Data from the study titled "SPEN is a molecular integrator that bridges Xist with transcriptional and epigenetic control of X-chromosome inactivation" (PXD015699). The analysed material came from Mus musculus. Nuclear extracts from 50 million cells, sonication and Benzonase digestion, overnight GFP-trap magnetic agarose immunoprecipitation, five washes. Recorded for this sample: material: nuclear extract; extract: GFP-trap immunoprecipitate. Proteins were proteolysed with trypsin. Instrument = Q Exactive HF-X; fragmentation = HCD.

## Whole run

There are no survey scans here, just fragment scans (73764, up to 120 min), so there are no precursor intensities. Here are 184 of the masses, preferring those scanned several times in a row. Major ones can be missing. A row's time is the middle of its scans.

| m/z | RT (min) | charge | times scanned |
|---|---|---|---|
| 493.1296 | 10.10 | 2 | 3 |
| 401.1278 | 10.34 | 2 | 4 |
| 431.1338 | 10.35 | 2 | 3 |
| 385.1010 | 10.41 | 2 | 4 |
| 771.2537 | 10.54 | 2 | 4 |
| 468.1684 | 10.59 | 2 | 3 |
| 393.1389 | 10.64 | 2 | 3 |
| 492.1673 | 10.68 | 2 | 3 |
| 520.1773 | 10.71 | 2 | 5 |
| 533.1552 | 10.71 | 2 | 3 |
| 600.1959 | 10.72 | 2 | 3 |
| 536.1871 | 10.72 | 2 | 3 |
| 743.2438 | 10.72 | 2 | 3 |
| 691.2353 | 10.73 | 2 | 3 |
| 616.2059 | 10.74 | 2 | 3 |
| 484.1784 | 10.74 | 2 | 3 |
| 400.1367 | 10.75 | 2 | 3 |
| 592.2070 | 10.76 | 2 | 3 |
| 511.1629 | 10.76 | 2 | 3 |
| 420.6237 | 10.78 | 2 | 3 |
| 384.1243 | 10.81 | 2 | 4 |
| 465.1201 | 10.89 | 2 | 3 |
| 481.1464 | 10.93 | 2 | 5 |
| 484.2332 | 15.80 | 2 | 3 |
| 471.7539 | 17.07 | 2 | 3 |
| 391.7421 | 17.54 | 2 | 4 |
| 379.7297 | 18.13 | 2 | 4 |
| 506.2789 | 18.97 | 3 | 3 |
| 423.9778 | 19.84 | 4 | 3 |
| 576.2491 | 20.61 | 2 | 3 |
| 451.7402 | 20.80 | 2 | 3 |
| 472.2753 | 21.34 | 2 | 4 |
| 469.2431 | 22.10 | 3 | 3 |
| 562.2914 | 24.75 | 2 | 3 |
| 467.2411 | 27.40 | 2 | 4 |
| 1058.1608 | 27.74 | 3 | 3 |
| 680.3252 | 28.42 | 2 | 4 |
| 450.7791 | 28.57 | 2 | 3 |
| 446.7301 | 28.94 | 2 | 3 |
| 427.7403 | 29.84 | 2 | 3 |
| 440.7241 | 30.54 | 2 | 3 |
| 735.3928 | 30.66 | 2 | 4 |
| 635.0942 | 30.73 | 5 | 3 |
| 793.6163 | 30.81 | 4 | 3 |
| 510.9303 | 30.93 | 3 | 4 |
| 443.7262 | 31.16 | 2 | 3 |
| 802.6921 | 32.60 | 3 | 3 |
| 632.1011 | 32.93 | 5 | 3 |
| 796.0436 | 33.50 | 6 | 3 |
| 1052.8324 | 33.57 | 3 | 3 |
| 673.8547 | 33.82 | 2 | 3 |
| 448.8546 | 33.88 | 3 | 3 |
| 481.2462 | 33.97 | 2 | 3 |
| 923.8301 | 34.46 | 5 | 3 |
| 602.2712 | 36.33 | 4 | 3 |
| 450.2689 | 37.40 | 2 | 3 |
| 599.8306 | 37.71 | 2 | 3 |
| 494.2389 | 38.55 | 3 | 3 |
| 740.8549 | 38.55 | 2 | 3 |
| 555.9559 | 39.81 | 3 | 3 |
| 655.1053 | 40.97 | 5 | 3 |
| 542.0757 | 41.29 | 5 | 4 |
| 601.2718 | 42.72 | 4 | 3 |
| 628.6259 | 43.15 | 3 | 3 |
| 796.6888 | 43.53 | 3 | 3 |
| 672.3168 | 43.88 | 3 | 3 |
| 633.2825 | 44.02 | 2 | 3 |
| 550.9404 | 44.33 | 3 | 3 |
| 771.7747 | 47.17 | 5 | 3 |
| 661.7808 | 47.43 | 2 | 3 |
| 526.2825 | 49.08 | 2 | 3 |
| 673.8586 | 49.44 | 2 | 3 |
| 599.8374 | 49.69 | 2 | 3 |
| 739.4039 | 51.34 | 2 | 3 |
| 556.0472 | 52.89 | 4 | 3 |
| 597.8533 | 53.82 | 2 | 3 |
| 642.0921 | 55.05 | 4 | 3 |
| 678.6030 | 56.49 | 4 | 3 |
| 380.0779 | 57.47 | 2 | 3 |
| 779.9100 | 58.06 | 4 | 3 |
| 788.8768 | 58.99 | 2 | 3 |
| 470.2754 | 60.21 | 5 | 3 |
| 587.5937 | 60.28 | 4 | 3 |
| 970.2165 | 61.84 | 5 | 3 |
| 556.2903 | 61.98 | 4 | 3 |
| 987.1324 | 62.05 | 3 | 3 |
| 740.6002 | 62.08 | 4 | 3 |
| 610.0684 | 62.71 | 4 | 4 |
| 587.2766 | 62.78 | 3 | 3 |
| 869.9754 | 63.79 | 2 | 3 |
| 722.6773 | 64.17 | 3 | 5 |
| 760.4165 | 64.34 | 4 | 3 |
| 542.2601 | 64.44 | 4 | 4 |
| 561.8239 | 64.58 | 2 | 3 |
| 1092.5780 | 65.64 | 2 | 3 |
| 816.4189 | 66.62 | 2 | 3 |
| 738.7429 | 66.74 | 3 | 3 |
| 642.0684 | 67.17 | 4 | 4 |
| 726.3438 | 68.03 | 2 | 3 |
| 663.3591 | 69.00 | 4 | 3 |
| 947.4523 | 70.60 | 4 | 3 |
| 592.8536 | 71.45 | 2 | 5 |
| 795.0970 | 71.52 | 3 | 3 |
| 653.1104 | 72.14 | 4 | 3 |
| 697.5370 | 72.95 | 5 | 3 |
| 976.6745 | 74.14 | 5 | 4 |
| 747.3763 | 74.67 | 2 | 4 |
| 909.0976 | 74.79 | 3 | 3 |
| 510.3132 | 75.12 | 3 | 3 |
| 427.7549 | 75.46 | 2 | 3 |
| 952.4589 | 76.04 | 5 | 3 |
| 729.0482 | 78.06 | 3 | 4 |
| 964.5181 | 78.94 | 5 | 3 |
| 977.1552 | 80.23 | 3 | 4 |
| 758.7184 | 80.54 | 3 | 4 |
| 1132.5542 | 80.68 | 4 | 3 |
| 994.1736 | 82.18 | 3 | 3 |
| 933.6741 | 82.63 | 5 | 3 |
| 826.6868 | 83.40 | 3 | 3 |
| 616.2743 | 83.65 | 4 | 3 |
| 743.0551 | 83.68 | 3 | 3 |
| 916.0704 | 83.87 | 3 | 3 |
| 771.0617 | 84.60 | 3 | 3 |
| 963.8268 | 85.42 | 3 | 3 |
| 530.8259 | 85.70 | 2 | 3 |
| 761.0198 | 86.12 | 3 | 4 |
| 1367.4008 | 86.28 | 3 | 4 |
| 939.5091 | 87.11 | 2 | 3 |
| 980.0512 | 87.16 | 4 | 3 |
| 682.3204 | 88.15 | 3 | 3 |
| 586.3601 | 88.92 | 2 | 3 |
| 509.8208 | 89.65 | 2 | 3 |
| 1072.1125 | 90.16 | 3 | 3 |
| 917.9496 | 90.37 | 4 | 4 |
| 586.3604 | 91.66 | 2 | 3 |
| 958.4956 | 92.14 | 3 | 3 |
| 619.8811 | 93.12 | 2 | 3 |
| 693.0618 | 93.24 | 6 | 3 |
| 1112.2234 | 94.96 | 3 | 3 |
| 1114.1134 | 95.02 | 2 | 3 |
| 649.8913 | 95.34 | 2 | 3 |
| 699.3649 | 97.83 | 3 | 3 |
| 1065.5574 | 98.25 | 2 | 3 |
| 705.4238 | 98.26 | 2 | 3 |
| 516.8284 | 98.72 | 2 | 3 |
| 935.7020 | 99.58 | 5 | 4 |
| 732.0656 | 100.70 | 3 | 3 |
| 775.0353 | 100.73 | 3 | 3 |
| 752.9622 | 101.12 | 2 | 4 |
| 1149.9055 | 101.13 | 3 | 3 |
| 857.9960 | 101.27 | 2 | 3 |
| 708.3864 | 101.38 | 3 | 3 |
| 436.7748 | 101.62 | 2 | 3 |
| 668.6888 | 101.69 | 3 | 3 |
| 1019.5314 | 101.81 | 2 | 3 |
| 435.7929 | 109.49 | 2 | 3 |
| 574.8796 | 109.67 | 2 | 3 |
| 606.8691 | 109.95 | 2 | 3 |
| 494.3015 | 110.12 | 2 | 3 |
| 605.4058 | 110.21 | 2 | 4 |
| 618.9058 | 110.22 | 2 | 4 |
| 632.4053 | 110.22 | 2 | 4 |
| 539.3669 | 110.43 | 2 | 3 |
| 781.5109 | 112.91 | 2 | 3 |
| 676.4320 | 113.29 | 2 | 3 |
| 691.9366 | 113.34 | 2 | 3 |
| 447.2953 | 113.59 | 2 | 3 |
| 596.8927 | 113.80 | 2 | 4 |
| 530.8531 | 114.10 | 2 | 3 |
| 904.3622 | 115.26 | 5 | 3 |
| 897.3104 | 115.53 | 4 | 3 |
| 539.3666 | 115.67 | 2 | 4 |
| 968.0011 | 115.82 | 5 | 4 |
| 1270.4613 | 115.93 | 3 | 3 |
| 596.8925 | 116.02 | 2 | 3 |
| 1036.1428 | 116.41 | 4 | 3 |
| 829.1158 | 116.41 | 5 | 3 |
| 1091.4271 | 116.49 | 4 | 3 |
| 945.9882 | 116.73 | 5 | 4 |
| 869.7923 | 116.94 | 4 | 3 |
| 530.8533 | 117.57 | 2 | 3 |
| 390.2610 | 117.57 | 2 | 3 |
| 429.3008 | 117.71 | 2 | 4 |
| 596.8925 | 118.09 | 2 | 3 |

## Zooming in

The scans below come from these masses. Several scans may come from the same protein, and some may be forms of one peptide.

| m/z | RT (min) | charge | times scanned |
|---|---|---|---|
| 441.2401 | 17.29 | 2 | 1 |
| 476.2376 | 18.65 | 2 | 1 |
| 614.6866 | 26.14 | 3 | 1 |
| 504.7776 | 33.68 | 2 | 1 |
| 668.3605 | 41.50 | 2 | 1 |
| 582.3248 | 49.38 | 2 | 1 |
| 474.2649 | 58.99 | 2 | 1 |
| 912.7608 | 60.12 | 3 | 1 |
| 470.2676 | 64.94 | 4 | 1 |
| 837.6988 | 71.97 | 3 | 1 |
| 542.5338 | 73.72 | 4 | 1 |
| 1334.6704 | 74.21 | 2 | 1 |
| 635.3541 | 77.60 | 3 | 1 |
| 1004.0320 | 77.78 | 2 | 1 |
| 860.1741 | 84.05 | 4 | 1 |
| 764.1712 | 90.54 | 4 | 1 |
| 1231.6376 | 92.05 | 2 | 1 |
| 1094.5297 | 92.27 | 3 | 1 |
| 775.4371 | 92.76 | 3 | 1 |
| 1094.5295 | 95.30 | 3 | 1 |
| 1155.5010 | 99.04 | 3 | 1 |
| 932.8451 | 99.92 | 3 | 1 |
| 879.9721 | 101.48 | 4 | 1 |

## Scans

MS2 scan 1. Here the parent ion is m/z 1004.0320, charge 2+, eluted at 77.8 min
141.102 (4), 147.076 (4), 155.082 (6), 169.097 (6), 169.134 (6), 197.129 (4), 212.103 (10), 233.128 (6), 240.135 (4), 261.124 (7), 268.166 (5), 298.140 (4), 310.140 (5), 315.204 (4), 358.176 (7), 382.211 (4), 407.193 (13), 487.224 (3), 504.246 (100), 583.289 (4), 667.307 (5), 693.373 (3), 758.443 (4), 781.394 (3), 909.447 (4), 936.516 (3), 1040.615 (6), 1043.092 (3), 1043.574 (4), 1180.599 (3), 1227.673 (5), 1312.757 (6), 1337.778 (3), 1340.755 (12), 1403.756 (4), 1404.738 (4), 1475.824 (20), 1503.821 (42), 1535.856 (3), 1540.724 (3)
Top candidate: ASTNLVSVRDIALYPPYQ
Match confidence: 0.90
Protein: Protein FAM83D (Fam83d, Q9D7I8)
Identified fragments:
147.076,y(1)+
233.128,int. YP-CO
261.124,int. YP
310.140,y(2)+
358.176,int. YPP
407.193,y(3)+
487.224,y(4)-NH3+
504.246,y(4)+
667.307,y(5)+
1227.673,b(12)+
1312.757,a(13)+
1340.755,b(13)+
1475.824,a(14)+
1503.821,b(14)+

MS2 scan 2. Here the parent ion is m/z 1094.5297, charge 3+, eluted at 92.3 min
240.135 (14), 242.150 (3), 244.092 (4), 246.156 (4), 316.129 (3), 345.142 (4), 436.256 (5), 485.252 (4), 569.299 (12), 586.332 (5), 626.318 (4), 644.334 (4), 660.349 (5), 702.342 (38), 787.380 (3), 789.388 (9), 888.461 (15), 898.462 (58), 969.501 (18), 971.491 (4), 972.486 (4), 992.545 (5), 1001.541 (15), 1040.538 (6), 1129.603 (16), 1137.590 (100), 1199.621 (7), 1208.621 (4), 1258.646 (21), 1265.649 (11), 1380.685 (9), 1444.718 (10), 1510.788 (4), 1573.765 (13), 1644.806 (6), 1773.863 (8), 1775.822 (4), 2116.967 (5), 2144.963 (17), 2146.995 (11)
Top candidate: RFNLEEVLQEWEAEQDGAPAAPVPTEEAR
Match confidence: 0.99
Protein: REST corepressor 2 (Rcor2, Q8C796)
Identified fragments:
240.135,int. APA
242.150,int. LQ
244.092,int. QD
246.156,y(2)+
316.129,int. EW
436.256,int. PAAPV
485.252,y(9)++
569.299,y(11)++
660.349,b(5)+
702.342,y(6)+
787.380,b(12)++
789.388,b(6)+
888.461,b(7)+
898.462,y(8)+
969.501,y(9)+
1001.541,b(8)+
1040.538,y(10)+
1129.603,b(9)+
1137.590,y(11)+
1208.621,y(12)+
1258.646,b(10)+
1265.649,y(13)+
1380.685,y(14)+
1444.718,b(11)+
1573.765,b(12)+
1644.806,b(13)+
1773.863,b(14)+
2144.963,b(18)+

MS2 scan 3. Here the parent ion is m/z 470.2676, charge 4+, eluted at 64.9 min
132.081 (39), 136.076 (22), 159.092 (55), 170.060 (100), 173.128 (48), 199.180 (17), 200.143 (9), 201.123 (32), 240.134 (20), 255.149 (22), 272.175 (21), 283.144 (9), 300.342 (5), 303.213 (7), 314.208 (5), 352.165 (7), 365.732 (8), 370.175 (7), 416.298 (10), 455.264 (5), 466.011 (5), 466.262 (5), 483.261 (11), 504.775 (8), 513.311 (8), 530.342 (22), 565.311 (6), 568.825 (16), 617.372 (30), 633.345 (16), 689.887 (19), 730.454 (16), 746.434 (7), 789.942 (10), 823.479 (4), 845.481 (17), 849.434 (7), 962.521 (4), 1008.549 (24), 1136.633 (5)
Top candidate: WLSLIEKYDLSNLRK
Match confidence: 0.99
Protein: F-box only protein 15 (Fbxo15, Q9QZN0)
Identified fragments:
136.076,immonium Y
159.092,immonium W
173.128,int. LS-CO
200.143,y(3)-NH3++
201.123,int. LS
272.175,a(2)+
303.213,y(2)+
314.208,int. LSL
365.732,y(6)++
416.298,y(3)+
466.011,p-NH3++++
466.262,p-NH3++++ isotope
504.775,y(8)++
513.311,y(4)-NH3+
530.342,y(4)+
568.825,y(9)++
617.372,y(5)+
633.345,y(10)++
689.887,y(11)++
730.454,y(6)+
746.434,y(12)++
789.942,y(13)++
845.481,y(7)+
1008.549,y(8)+
1136.633,y(9)+

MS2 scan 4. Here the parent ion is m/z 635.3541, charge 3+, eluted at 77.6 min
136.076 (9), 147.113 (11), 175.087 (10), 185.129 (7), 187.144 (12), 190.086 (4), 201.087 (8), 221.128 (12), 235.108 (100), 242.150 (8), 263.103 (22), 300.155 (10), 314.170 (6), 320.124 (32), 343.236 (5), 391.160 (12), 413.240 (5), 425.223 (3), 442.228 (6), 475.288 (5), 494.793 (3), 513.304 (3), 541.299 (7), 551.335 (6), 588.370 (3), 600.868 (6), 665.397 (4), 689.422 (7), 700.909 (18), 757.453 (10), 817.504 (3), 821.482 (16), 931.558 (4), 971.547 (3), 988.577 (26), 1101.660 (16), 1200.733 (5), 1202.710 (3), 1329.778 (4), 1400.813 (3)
Top candidate: DFGAIAEVIGNKTLTQVK
Match confidence: 0.99
Protein: REST corepressor 2 (Rcor2, Q8C796)
Identified fragments:
147.113,y(1)+
185.129,int. AI
201.087,int. AE
235.108,a(2)+
242.150,int. GAI
263.103,b(2)+
300.155,int. AEV
314.170,int. IAE
320.124,b(3)+
343.236,int. KTL
391.160,b(4)+
413.240,int. IAEV
475.288,y(4)+
494.793,y(9)++
551.335,y(10)++
588.370,y(5)+
600.868,y(11)++
665.397,y(12)++
689.422,y(6)+
700.909,y(13)++
757.453,y(14)++
821.482,y(16)++
931.558,y(8)+
971.547,y(9)-NH3+
988.577,y(9)+
1101.660,y(10)+
1200.733,y(11)+
1329.778,y(12)+
1400.813,y(13)+

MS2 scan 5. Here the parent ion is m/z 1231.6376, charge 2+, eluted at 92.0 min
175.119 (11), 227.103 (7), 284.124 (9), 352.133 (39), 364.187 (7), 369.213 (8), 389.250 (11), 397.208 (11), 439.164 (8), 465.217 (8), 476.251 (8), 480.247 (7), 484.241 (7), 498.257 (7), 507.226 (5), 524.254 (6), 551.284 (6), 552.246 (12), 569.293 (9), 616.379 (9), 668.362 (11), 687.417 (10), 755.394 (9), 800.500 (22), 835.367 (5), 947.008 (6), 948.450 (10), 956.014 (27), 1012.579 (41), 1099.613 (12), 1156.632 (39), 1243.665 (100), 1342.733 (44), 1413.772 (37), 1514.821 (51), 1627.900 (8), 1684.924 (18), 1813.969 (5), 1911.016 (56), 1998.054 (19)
Top candidate: GMYLSPEGLTAVSGSPDLANLTLR
Match confidence: 0.99
Protein: REST corepressor 2 (Rcor2, Q8C796)
Identified fragments:
175.119,y(1)+
227.103,int. PE
284.124,int. PEG
352.133,b(3)+
364.187,int. YLS
389.250,y(3)+
397.208,int. PEGL
465.217,b(4)+
498.257,int. PEGLT
524.254,a(5)+
552.246,b(5)+
569.293,int. PEGLTA
616.379,y(5)+
687.417,y(6)+
800.500,y(7)+
835.367,b(8)+
947.008,y(19)-H2O++
948.450,b(9)+
956.014,y(19)++
1012.579,y(9)+
1099.613,y(10)+
1156.632,y(11)+
1243.665,y(12)+
1342.733,y(13)+
1413.772,y(14)+
1514.821,y(15)+
1627.900,y(16)+
1684.924,y(17)+
1813.969,y(18)+
1911.016,y(19)+
1998.054,y(20)+

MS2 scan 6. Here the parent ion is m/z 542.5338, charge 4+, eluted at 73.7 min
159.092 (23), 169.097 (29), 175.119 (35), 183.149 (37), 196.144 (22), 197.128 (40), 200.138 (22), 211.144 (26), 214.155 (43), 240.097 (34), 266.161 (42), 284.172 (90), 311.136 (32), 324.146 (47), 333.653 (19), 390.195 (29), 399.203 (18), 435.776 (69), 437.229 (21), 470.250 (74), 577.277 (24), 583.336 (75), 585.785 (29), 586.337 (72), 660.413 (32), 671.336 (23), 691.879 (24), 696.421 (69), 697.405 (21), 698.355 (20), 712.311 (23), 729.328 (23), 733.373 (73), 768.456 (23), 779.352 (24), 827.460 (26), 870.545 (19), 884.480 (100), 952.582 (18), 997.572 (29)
Top candidate: EKHGYNIEQALGMLLWHK
Match confidence: 0.90
Protein: REST corepressor 2 (Rcor2, Q8C796)
Identified fragments:
159.092,immonium W
266.161,y(2)-H2O+
284.172,y(2)+
437.229,int. LWH
470.250,y(3)+
577.277,b(10)-NH3++
583.336,y(4)+
585.785,b(10)++
696.421,y(5)+
712.311,b(6)-NH3+
729.328,b(6)+
827.460,y(6)+
884.480,y(7)+
997.572,y(8)+

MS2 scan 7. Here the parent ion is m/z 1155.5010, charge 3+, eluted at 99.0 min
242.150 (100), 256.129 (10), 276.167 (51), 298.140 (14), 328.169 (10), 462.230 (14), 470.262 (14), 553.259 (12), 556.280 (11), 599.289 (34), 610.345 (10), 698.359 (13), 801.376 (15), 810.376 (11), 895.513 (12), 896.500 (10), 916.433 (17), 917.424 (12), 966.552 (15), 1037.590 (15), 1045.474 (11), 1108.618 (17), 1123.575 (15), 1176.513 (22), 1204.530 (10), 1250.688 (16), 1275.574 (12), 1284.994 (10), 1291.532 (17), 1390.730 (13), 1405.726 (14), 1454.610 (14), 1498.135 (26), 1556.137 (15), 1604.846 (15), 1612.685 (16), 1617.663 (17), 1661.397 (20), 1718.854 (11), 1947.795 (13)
Top candidate: LQIDPVMVETMEMSQDYYDMESMVHADTR
Match confidence: 0.99
Protein: Zinc finger CCCH domain-containing protein 14 (Zc3h14, Q8BJ05)
Identified fragments:
242.150,b(2)+
276.167,y(2)+
328.169,int. PVM
462.230,y(4)+
470.262,b(4)+
556.280,int. PVMVE
599.289,y(5)+
698.359,y(6)+
896.500,b(8)+
916.433,y(8)+
1045.474,y(9)+
1176.513,y(10)+
1284.994,y(21)++
1291.532,y(11)+
1454.610,y(12)+
1498.135,y(25)++
1617.663,y(13)+
1947.795,y(16)+

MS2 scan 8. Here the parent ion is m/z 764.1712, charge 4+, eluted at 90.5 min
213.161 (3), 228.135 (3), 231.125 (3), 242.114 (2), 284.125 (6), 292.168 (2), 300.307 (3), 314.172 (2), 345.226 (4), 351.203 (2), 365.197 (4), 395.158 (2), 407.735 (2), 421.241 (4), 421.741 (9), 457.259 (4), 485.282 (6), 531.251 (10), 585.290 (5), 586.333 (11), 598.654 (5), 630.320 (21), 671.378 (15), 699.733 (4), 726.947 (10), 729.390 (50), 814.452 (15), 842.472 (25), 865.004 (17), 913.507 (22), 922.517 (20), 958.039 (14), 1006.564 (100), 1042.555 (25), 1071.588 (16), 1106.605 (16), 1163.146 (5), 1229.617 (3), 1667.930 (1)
Top candidate: TRTGDVVLAEPADFESLLLSRPVLEGLR
Match confidence: 0.90
Protein: Probable ATP-dependent RNA helicase DDX20 (Ddx20, Q9JJY4)
Identified fragments:
213.161,int. VL
284.125,int. PAD
314.172,int. DVV
345.226,y(3)+
365.197,b(7)++
421.741,b(8)++
457.259,b(9)++
531.251,b(5)+
630.320,b(6)+
671.378,y(18)+++
726.947,y(13)++
729.390,b(7)+
842.472,b(8)+
865.004,y(15)++
913.507,b(9)+
922.517,y(16)++
958.039,y(17)++
1006.564,y(18)++
1042.555,b(10)+
1106.605,y(20)++
1163.146,y(21)++

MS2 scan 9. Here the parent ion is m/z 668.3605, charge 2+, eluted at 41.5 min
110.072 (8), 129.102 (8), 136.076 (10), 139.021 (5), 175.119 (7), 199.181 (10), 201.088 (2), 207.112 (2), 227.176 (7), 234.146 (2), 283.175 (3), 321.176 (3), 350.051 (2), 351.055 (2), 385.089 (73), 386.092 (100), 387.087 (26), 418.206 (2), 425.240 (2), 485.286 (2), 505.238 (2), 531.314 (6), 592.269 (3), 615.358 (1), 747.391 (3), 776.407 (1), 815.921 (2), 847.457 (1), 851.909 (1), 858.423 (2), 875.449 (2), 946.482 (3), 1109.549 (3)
Top candidate: ILYAQSEPISSK
Match confidence: 0.99
Protein: Protein FAM83D (Fam83d, Q9D7I8)
Identified fragments:
129.102,y(1)-H2O+
136.076,immonium Y
199.181,a(2)+
227.176,b(2)+
234.146,y(2)+
321.176,y(3)+
531.314,y(5)+
747.391,y(7)+
858.423,y(8)-NH3+
875.449,y(8)+
946.482,y(9)+
1109.549,y(10)+

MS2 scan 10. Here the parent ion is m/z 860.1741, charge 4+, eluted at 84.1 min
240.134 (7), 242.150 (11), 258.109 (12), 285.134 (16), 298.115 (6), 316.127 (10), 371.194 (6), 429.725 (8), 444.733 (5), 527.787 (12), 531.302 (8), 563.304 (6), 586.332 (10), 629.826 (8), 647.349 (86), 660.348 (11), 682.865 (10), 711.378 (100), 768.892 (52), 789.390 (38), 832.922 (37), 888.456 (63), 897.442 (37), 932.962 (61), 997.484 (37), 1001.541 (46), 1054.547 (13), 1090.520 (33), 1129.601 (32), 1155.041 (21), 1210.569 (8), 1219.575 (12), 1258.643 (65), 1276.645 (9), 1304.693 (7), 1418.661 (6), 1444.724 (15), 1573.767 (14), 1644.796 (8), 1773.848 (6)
Compared with scan 2, the neutral mass is about 156.10 Da heavier. The peaks in common include that scan's b(7)+, b(8)+, b(9)+, b(10)+, b(11)+, b(12)+, b(13)+ and b(14)+. Shifted by that mass, divided by the ion's charge: scan 2's y(9)++ to 563.304 (y(10)++ here), y(11)++ to 647.349 (y(12)++ here).
Top candidate: RFNLEEVLQEWEAEQDGAPAAPVPTEEARR
Match confidence: 0.99
Protein: REST corepressor 2 (Rcor2, Q8C796)
Identified fragments:
240.134,int. APA
242.150,int. LQ
258.109,int. QE
316.127,int. EW
371.194,int. LQE
429.725,y(7)++
444.733,b(7)++
527.787,y(9)++
531.302,b(4)+
563.304,y(10)++
629.826,b(10)++
647.349,y(12)++
660.348,b(5)+
682.865,y(13)++
711.378,y(14)++
768.892,y(15)++
789.390,b(6)+
832.922,y(16)++
888.456,b(7)+
897.442,y(17)++
932.962,y(18)++
997.484,y(19)++
1001.541,b(8)+
1090.520,y(20)++
1129.601,b(9)+
1155.041,y(21)++
1210.569,y(22)-NH3++
1258.643,b(10)+
1444.724,b(11)+
1573.767,b(12)+
1644.796,b(13)+
1773.848,b(14)+

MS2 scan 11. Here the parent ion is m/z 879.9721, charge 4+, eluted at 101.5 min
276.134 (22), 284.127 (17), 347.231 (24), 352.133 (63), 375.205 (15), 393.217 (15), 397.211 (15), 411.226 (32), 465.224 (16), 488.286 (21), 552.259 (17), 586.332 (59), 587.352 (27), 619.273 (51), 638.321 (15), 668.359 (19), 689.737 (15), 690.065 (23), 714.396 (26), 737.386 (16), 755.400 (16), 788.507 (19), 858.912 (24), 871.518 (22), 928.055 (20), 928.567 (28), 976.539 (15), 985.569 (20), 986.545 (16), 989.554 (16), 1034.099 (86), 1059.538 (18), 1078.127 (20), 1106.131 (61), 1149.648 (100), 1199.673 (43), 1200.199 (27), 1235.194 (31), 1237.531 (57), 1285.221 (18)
Relative to scan 5, this peptide measures about 1054.60 Da heavier. The peaks in common include scan 5's b(3)+, b(4)+ and b(5)+.
Top candidate: GMYLSPEGLTAVSGSPDLANLTLRGLDSQLISLK
Match confidence: 0.90
Protein: REST corepressor 2 (Rcor2, Q8C796)
Identified fragments:
284.127,int. PEG
347.231,y(3)+
352.133,b(3)+
397.211,int. PEGL
465.224,b(4)+
552.259,b(5)+
689.737,y(19)+++
690.065,y(19)+++ isotope
788.507,y(7)+
871.518,y(16)++
928.055,y(17)++
985.569,y(18)++
1034.099,y(19)++
1106.131,y(21)++
1149.648,y(22)++
1285.221,y(25)++

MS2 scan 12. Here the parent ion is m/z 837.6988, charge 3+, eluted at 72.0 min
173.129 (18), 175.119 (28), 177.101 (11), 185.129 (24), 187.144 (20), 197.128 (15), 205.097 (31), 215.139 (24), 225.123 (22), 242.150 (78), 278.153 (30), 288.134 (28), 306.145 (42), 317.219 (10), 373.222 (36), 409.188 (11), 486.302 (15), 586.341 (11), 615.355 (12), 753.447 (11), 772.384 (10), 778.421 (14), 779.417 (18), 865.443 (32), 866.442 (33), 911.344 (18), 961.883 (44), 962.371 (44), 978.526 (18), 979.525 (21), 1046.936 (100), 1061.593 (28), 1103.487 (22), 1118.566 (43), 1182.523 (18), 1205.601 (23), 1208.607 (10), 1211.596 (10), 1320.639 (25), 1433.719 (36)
Top candidate: FGTLGLTVTYCCRGE[Dehydrated]EENM[Oxidation]MMK
Match confidence: 0.10
Other possibilities: FGTLGLTVTYCCRGEE[Dehydrated]ENM[Oxidation]MMK (prob. 0.10); FGTLGLTVTYCCRGEEE[Dehydrated]NM[Oxidation]MMK (prob. 0.10); FGTLGLTVT[Dehydrated]YCCRGEEENM[Oxidation]MMK (prob. 0.05)
Protein: Probable ATP-dependent RNA helicase DDX20 (Ddx20, Q9JJY4), if the peptide is right
Identified fragments (top candidate):
177.101,a(2)+
205.097,b(2)+
278.153,y(2)+
288.134,b(3)-H2O+
306.145,b(3)+
961.883,y(16)++
1046.936,y(18)++
1103.487,y(19)++
1182.523,y(21)++

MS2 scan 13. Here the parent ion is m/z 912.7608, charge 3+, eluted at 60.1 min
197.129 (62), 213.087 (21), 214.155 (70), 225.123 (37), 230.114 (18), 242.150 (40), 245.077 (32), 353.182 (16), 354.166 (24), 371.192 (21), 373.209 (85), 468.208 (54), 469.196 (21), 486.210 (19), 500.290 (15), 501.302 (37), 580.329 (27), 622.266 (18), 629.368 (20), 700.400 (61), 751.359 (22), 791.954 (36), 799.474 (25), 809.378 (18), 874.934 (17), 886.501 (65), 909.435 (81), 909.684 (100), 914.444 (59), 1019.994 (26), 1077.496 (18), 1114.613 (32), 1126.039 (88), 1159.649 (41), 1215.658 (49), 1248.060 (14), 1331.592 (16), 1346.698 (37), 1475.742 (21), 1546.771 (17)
Top candidate: QLEDPDGSFSNAEMTDLSVAQKPEK
Match confidence: 0.99
Protein: Zinc finger CCCH domain-containing protein 14 (Zc3h14, Q8BJ05)
Identified fragments:
213.087,int. DP
214.155,a(2)+
225.123,b(2)-NH3+
242.150,b(2)+
245.077,int. ED
353.182,b(3)-H2O+
354.166,b(3)-NH3+
371.192,b(3)+
373.209,y(3)+
468.208,b(4)-H2O+
469.196,b(4)-NH3+
500.290,y(9)++
501.302,y(4)+
629.368,y(5)+
700.400,y(6)+
799.474,y(7)+
886.501,y(8)+
1019.994,y(19)++
1077.496,y(20)++
1114.613,y(10)+
1126.039,y(21)++
1215.658,y(11)+
1248.060,y(23)++
1346.698,y(12)+
1475.742,y(13)+
1546.771,y(14)+

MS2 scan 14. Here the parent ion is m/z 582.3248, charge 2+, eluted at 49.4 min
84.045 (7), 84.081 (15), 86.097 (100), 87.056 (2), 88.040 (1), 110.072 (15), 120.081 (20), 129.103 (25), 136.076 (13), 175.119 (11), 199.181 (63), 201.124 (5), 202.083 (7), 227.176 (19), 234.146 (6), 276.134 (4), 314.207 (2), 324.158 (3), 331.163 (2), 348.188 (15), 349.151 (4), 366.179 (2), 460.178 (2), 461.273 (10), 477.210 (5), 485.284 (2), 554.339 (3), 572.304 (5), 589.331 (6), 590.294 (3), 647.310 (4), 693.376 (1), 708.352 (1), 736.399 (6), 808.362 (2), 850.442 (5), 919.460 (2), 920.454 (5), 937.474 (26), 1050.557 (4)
Top candidate: LLSNFQINSK
Match confidence: 0.99
Protein: Protein FAM83D (Fam83d, Q9D7I8)
Identified fragments:
84.045,immonium Q-NH3
84.081,immonium K-NH3
86.097,immonium L/I
87.056,immonium N
120.081,immonium F
129.103,y(1)-H2O+
199.181,a(2)+
201.124,int. LS
202.083,int. SN
227.176,b(2)+
234.146,y(2)+
276.134,int. FQ
314.207,b(3)+
331.163,y(3)-NH3+
348.188,y(3)+
349.151,int. SNF
461.273,y(4)+
477.210,int. SNFQ
572.304,y(5)-NH3+
589.331,y(5)+
736.399,y(6)+
850.442,y(7)+
919.460,y(8)-H2O+
920.454,y(8)-NH3+
937.474,y(8)+
1050.557,y(9)+

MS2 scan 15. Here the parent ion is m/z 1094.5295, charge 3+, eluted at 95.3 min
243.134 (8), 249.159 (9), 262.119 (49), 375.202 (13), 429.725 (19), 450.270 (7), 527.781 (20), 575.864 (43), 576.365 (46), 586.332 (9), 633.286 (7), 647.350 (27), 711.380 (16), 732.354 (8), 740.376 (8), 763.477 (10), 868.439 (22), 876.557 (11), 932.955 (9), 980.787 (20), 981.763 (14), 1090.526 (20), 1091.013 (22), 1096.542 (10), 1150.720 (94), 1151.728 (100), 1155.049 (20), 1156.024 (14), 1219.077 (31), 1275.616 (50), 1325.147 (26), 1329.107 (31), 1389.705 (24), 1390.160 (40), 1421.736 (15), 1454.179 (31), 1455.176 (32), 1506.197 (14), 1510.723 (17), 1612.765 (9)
Compared with scan 10, this peptide measures about 156.10 Da lighter. Recurring here: scan 10's y(7)++, y(9)++, y(12)++, y(14)++, y(18)++, y(20)++ and y(21)++. Moved by the same mass: scan 10's b(4)+ to 375.202 (b(3)+ here), b(6)+ to 633.286 (b(5)+ here), b(7)+ to 732.354 (b(6)+ here).
Top candidate: FNLEEVLQEWEAEQDGAPAAPVPTEEARR
Match confidence: 0.90
Protein: REST corepressor 2 (Rcor2, Q8C796)
Identified fragments:
262.119,b(2)+
375.202,b(3)+
429.725,y(7)++
527.781,y(9)++
633.286,b(5)+
647.350,y(12)++
711.380,y(14)++
732.354,b(6)+
932.955,y(18)++
1090.526,y(20)++
1155.049,y(21)++
1219.077,y(22)++
1275.616,y(23)++
1325.147,y(24)++
1421.736,y(14)+
1454.179,y(26)++
1510.723,y(27)++

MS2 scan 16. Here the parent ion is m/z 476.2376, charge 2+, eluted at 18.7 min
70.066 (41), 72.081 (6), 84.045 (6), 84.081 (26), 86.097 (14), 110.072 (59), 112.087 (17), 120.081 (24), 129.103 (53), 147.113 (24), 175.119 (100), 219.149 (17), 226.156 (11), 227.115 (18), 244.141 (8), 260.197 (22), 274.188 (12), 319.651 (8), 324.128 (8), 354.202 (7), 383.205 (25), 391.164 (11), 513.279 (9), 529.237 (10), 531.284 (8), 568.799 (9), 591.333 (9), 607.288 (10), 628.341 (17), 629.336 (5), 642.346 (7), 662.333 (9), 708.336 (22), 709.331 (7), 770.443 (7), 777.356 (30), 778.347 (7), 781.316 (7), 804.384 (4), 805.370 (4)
Top candidate: SRTSVMDR
Match confidence: 0.99
Protein: REST corepressor 2 (Rcor2, Q8C796)
Identified fragments:
72.081,immonium V
112.087,immonium R-NH3
175.119,y(1)+
227.115,b(2)-NH3+
244.141,b(2)+
513.279,b(5)-H2O+
531.284,b(5)+
607.288,y(5)+
662.333,b(6)+
708.336,y(6)+
777.356,b(7)+

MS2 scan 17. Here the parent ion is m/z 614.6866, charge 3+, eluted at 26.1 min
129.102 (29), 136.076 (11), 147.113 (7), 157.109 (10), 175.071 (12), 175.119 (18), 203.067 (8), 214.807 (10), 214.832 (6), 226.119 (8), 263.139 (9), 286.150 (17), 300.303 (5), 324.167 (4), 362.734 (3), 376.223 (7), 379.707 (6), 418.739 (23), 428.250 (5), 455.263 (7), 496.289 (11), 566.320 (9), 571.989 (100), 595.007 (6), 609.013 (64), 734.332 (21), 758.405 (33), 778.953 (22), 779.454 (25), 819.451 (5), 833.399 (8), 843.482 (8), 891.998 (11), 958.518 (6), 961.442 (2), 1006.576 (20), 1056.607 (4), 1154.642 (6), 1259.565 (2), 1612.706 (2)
Top candidate: REPLPSRPLNARPGPGK
Match confidence: 0.90
Protein: REST corepressor 2 (Rcor2, Q8C796)
Identified fragments:
129.102,y(1)-H2O+
147.113,y(1)+
286.150,b(2)+
418.739,b(7)++
455.263,y(5)+
496.289,b(4)+
609.013,p-NH3+++
778.953,y(15)++
779.454,y(15)++ isotope
819.451,b(7)-NH3+
843.482,y(16)++
1006.576,y(10)+

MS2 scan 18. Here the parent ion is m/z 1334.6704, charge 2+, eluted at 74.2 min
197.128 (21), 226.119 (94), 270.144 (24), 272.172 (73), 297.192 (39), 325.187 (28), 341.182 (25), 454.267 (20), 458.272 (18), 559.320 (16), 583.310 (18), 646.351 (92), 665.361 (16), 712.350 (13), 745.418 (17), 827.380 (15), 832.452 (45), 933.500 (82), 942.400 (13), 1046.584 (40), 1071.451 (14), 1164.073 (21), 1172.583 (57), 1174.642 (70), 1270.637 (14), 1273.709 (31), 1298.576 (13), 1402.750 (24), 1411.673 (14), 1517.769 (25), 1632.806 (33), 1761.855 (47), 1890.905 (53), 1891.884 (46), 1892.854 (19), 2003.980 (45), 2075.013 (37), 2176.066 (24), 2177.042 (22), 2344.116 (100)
Top candidate: GAPVPATALEEDDEVQITSVSTSVPR
Match confidence: 0.99
Protein: REST corepressor 2 (Rcor2, Q8C796)
Identified fragments:
197.128,int. PV
226.119,b(3)+
270.144,int. PAT
272.172,y(2)+
297.192,a(4)+
325.187,b(4)+
341.182,int. PATA
454.267,int. PATAL
458.272,y(4)+
559.320,y(5)+
583.310,int. PATALE
646.351,y(6)+
665.361,b(8)+
745.418,y(7)+
832.452,y(8)+
933.500,y(9)+
1046.584,y(10)+
1164.073,y(22)-NH3++
1172.583,y(22)++
1174.642,y(11)+
1270.637,y(24)++
1273.709,y(12)+
1402.750,y(13)+
1517.769,y(14)+
1632.806,y(15)+
1761.855,y(16)+
1890.905,y(17)+
2003.980,y(18)+
2075.013,y(19)+
2176.066,y(20)+

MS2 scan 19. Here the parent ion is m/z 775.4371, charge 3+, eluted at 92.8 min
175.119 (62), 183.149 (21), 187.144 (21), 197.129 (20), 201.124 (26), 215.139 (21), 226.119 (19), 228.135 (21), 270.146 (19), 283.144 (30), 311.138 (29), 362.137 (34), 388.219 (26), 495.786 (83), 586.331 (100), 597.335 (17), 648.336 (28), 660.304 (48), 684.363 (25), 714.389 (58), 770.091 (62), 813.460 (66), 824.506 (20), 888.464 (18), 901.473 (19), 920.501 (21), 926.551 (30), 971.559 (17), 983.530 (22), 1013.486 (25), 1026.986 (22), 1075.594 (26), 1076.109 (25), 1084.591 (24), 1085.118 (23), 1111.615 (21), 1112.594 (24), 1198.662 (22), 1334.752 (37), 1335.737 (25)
Top candidate: RLALEQLLAGGPDAWAAFLRR
Match confidence: 0.60
Protein: Protein FAM83D (Fam83d, Q9D7I8), if the peptide is right
Identified fragments:
175.119,y(1)+
495.786,y(8)++
824.506,b(7)+
983.530,y(18)-H2O++
1075.594,b(20)++
1076.109,y(20)-NH3++
1084.591,y(20)++
1334.752,b(13)+

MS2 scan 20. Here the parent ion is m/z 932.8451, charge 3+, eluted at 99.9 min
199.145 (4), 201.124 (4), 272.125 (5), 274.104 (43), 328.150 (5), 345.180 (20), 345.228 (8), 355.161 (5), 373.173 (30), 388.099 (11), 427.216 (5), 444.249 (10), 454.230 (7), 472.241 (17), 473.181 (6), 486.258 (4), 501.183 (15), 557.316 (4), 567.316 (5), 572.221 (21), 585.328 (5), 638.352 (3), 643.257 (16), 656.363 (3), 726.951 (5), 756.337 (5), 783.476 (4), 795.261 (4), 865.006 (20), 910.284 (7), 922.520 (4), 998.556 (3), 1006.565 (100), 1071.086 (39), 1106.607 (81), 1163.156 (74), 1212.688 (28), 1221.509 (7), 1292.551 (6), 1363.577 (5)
Compared with scan 8, the neutral mass is about 257.14 Da lighter. Recurring here: that scan's y(3)+, y(13)++, y(15)++, y(16)++, y(18)++, y(20)++ and y(21)++. Moved by the same mass: that scan's b(5)+ to 274.104 (b(3)+ here), b(6)+ to 373.173 (b(4)+ here), b(7)+ to 472.241 (b(5)+ here), b(8)+ to 585.328 (b(6)+ here), b(9)+ to 656.363 (b(7)+ here).
Top candidate: TGDVVLAEPADFESLLLSRPVLEGLR
Match confidence: 0.90
Protein: Probable ATP-dependent RNA helicase DDX20 (Ddx20, Q9JJY4)
Identified fragments:
199.145,int. VV
201.124,int. SL
272.125,int. GDV
274.104,b(3)+
345.180,a(4)+
345.228,y(3)+
355.161,b(4)-H2O+
373.173,b(4)+
444.249,a(5)+
454.230,b(5)-H2O+
472.241,b(5)+
567.316,b(6)-H2O+
585.328,b(6)+
638.352,b(7)-H2O+
656.363,b(7)+
726.951,y(13)++
783.476,y(7)+
865.006,y(15)++
922.520,y(16)++
1006.565,y(18)++
1071.086,y(19)++
1106.607,y(20)++
1163.156,y(21)++
1212.688,y(22)++

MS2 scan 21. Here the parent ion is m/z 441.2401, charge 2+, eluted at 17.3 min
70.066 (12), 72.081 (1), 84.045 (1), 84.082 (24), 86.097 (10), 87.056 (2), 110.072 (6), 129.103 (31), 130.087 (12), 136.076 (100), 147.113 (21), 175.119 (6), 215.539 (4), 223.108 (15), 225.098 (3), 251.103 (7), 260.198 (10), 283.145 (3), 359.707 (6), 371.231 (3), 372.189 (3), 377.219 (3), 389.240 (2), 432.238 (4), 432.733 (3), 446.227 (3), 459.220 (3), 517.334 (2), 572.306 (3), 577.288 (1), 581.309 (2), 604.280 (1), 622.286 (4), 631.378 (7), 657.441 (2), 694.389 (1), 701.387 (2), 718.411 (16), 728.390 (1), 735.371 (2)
Top candidate: YSNKELK
Match confidence: 0.99
Protein: REST corepressor 2 (Rcor2, Q8C796)
Identified fragments:
84.045,immonium E-H2O
84.082,immonium K-NH3
86.097,immonium L/I
87.056,immonium N
129.103,y(1)-H2O+
130.087,y(1)-NH3+
136.076,immonium Y
147.113,y(1)+
223.108,a(2)+
251.103,b(2)+
260.198,y(2)+
359.707,y(6)++
371.231,y(3)-H2O+
372.189,int. NKE
389.240,y(3)+
432.238,p-H2O++
432.733,p-NH3++
459.220,int. SNKE
517.334,y(4)+
622.286,b(5)+
631.378,y(5)+
701.387,y(6)-NH3+
718.411,y(6)+
735.371,b(6)+

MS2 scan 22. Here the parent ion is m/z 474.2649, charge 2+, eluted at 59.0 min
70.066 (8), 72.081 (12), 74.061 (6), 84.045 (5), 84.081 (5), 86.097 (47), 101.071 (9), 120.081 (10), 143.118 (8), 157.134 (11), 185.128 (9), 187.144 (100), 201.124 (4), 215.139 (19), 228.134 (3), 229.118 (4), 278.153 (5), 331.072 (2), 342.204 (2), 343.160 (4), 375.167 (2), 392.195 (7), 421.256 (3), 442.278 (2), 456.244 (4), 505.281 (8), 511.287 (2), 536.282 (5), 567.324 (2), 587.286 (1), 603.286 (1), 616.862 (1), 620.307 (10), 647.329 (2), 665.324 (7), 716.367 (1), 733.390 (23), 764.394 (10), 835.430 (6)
Top candidate: TLLDLNMK
Match confidence: 0.99
Protein: Alanine- and arginine-rich domain-containing protein (Aard, Q811W1)
Identified fragments:
74.061,a(1)+
84.081,immonium K-NH3
86.097,immonium L/I
187.144,a(2)+
201.124,int. LD-CO
215.139,b(2)+
228.134,int. LN
229.118,int. LD
278.153,y(2)+
342.204,int. LLD
343.160,int. DLN
375.167,y(3)-NH3+
392.195,y(3)+
456.244,int. LDLN
505.281,y(4)+
603.286,y(5)-NH3+
620.307,y(5)+
716.367,y(6)-NH3+
733.390,y(6)+

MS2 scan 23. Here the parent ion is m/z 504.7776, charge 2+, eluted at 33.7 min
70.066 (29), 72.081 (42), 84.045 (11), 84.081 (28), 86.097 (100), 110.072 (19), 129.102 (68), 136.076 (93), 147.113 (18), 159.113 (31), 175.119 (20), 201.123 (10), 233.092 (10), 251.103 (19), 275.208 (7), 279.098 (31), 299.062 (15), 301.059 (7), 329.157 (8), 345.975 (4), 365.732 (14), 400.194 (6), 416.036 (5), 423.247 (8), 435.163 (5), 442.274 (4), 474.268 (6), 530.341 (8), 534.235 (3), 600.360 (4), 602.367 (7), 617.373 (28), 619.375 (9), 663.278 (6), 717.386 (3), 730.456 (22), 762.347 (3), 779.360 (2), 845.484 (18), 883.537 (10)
Relative to scan 3, the neutral mass is about 869.50 Da lighter. Recurring here: that scan's y(4)+, y(5)+, y(6)+, y(6)++ and y(7)+.
Top candidate: YDLSNLRK
Match confidence: 0.99
Protein: F-box only protein 15 (Fbxo15, Q9QZN0)
Identified fragments:
84.081,immonium K-NH3
86.097,immonium L/I
129.102,y(1)-H2O+
136.076,immonium Y
147.113,y(1)+
201.123,int. LS
251.103,a(2)+
279.098,b(2)+
365.732,y(6)++
423.247,y(7)++
530.341,y(4)+
617.373,y(5)+
730.456,y(6)+
845.484,y(7)+

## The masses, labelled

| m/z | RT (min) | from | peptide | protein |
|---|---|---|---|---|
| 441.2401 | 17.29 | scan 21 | YSNKELK | Rcor2 |
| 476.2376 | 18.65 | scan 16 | SRTSVMDR | Rcor2 |
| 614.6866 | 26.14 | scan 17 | REPLPSRPLNARPGPGK | Rcor2 |
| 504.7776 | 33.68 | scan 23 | YDLSNLRK | Fbxo15 |
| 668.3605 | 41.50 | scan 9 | ILYAQSEPISSK | Fam83d |
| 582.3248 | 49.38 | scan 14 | LLSNFQINSK | Fam83d |
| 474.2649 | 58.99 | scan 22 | TLLDLNMK | Aard |
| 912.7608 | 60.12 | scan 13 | QLEDPDGSFSNAEMTDLSVAQKPEK | Zc3h14 |
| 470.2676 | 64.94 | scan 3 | WLSLIEKYDLSNLRK | Fbxo15 |
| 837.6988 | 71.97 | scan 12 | FGTLGLTVTYCCRGE[Dehydrated]EENM[Oxidation]MMK (only a guess) | Ddx20, if the peptide is right |
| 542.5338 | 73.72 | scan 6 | EKHGYNIEQALGMLLWHK | Rcor2 |
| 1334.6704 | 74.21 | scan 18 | GAPVPATALEEDDEVQITSVSTSVPR | Rcor2 |
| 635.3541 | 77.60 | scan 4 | DFGAIAEVIGNKTLTQVK | Rcor2 |
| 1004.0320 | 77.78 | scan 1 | ASTNLVSVRDIALYPPYQ | Fam83d |
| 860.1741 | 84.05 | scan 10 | RFNLEEVLQEWEAEQDGAPAAPVPTEEARR | Rcor2 |
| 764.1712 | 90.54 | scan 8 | TRTGDVVLAEPADFESLLLSRPVLEGLR | Ddx20 |
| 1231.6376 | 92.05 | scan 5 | GMYLSPEGLTAVSGSPDLANLTLR | Rcor2 |
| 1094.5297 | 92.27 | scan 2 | RFNLEEVLQEWEAEQDGAPAAPVPTEEAR | Rcor2 |
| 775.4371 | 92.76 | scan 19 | RLALEQLLAGGPDAWAAFLRR (uncertain) | Fam83d, if the peptide is right |
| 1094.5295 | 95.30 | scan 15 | FNLEEVLQEWEAEQDGAPAAPVPTEEARR | Rcor2 |
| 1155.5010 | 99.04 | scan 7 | LQIDPVMVETMEMSQDYYDMESMVHADTR | Zc3h14 |
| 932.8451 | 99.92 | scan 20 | TGDVVLAEPADFESLLLSRPVLEGLR | Ddx20 |
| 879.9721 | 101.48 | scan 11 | GMYLSPEGLTAVSGSPDLANLTLRGLDSQLISLK | Rcor2 |

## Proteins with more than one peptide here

- Scans 1, 9 and 14: 3 peptides of Protein FAM83D (Fam83d, Q9D7I8). These scans cover residues 286-307 and 568-585 of its 585 residues. Scan 19 may belong here too.
- Scans 2, 4, 5, 6, 10, 11, 15, 16, 17, 18 and 21: 11 peptides of REST corepressor 2 (Rcor2, Q8C796). These scans cover residues 67-73, 98-115, 181-188, 224-240, 262-295, 350-367 and 376-431 of its 523 residues.
- Scans 3 and 23: 2 peptides of F-box only protein 15 (Fbxo15, Q9QZN0). These scans cover residues 189-203 of its 433 residues.
- Scans 7 and 13: 2 peptides of Zinc finger CCCH domain-containing protein 14 (Zc3h14, Q8BJ05). These scans cover residues 437-465 and 572-596 of its 735 residues.
- Scans 8 and 20: 2 peptides of Probable ATP-dependent RNA helicase DDX20 (Ddx20, Q9JJY4). These scans cover residues 52-79 of its 825 residues. Scan 12 may belong here too.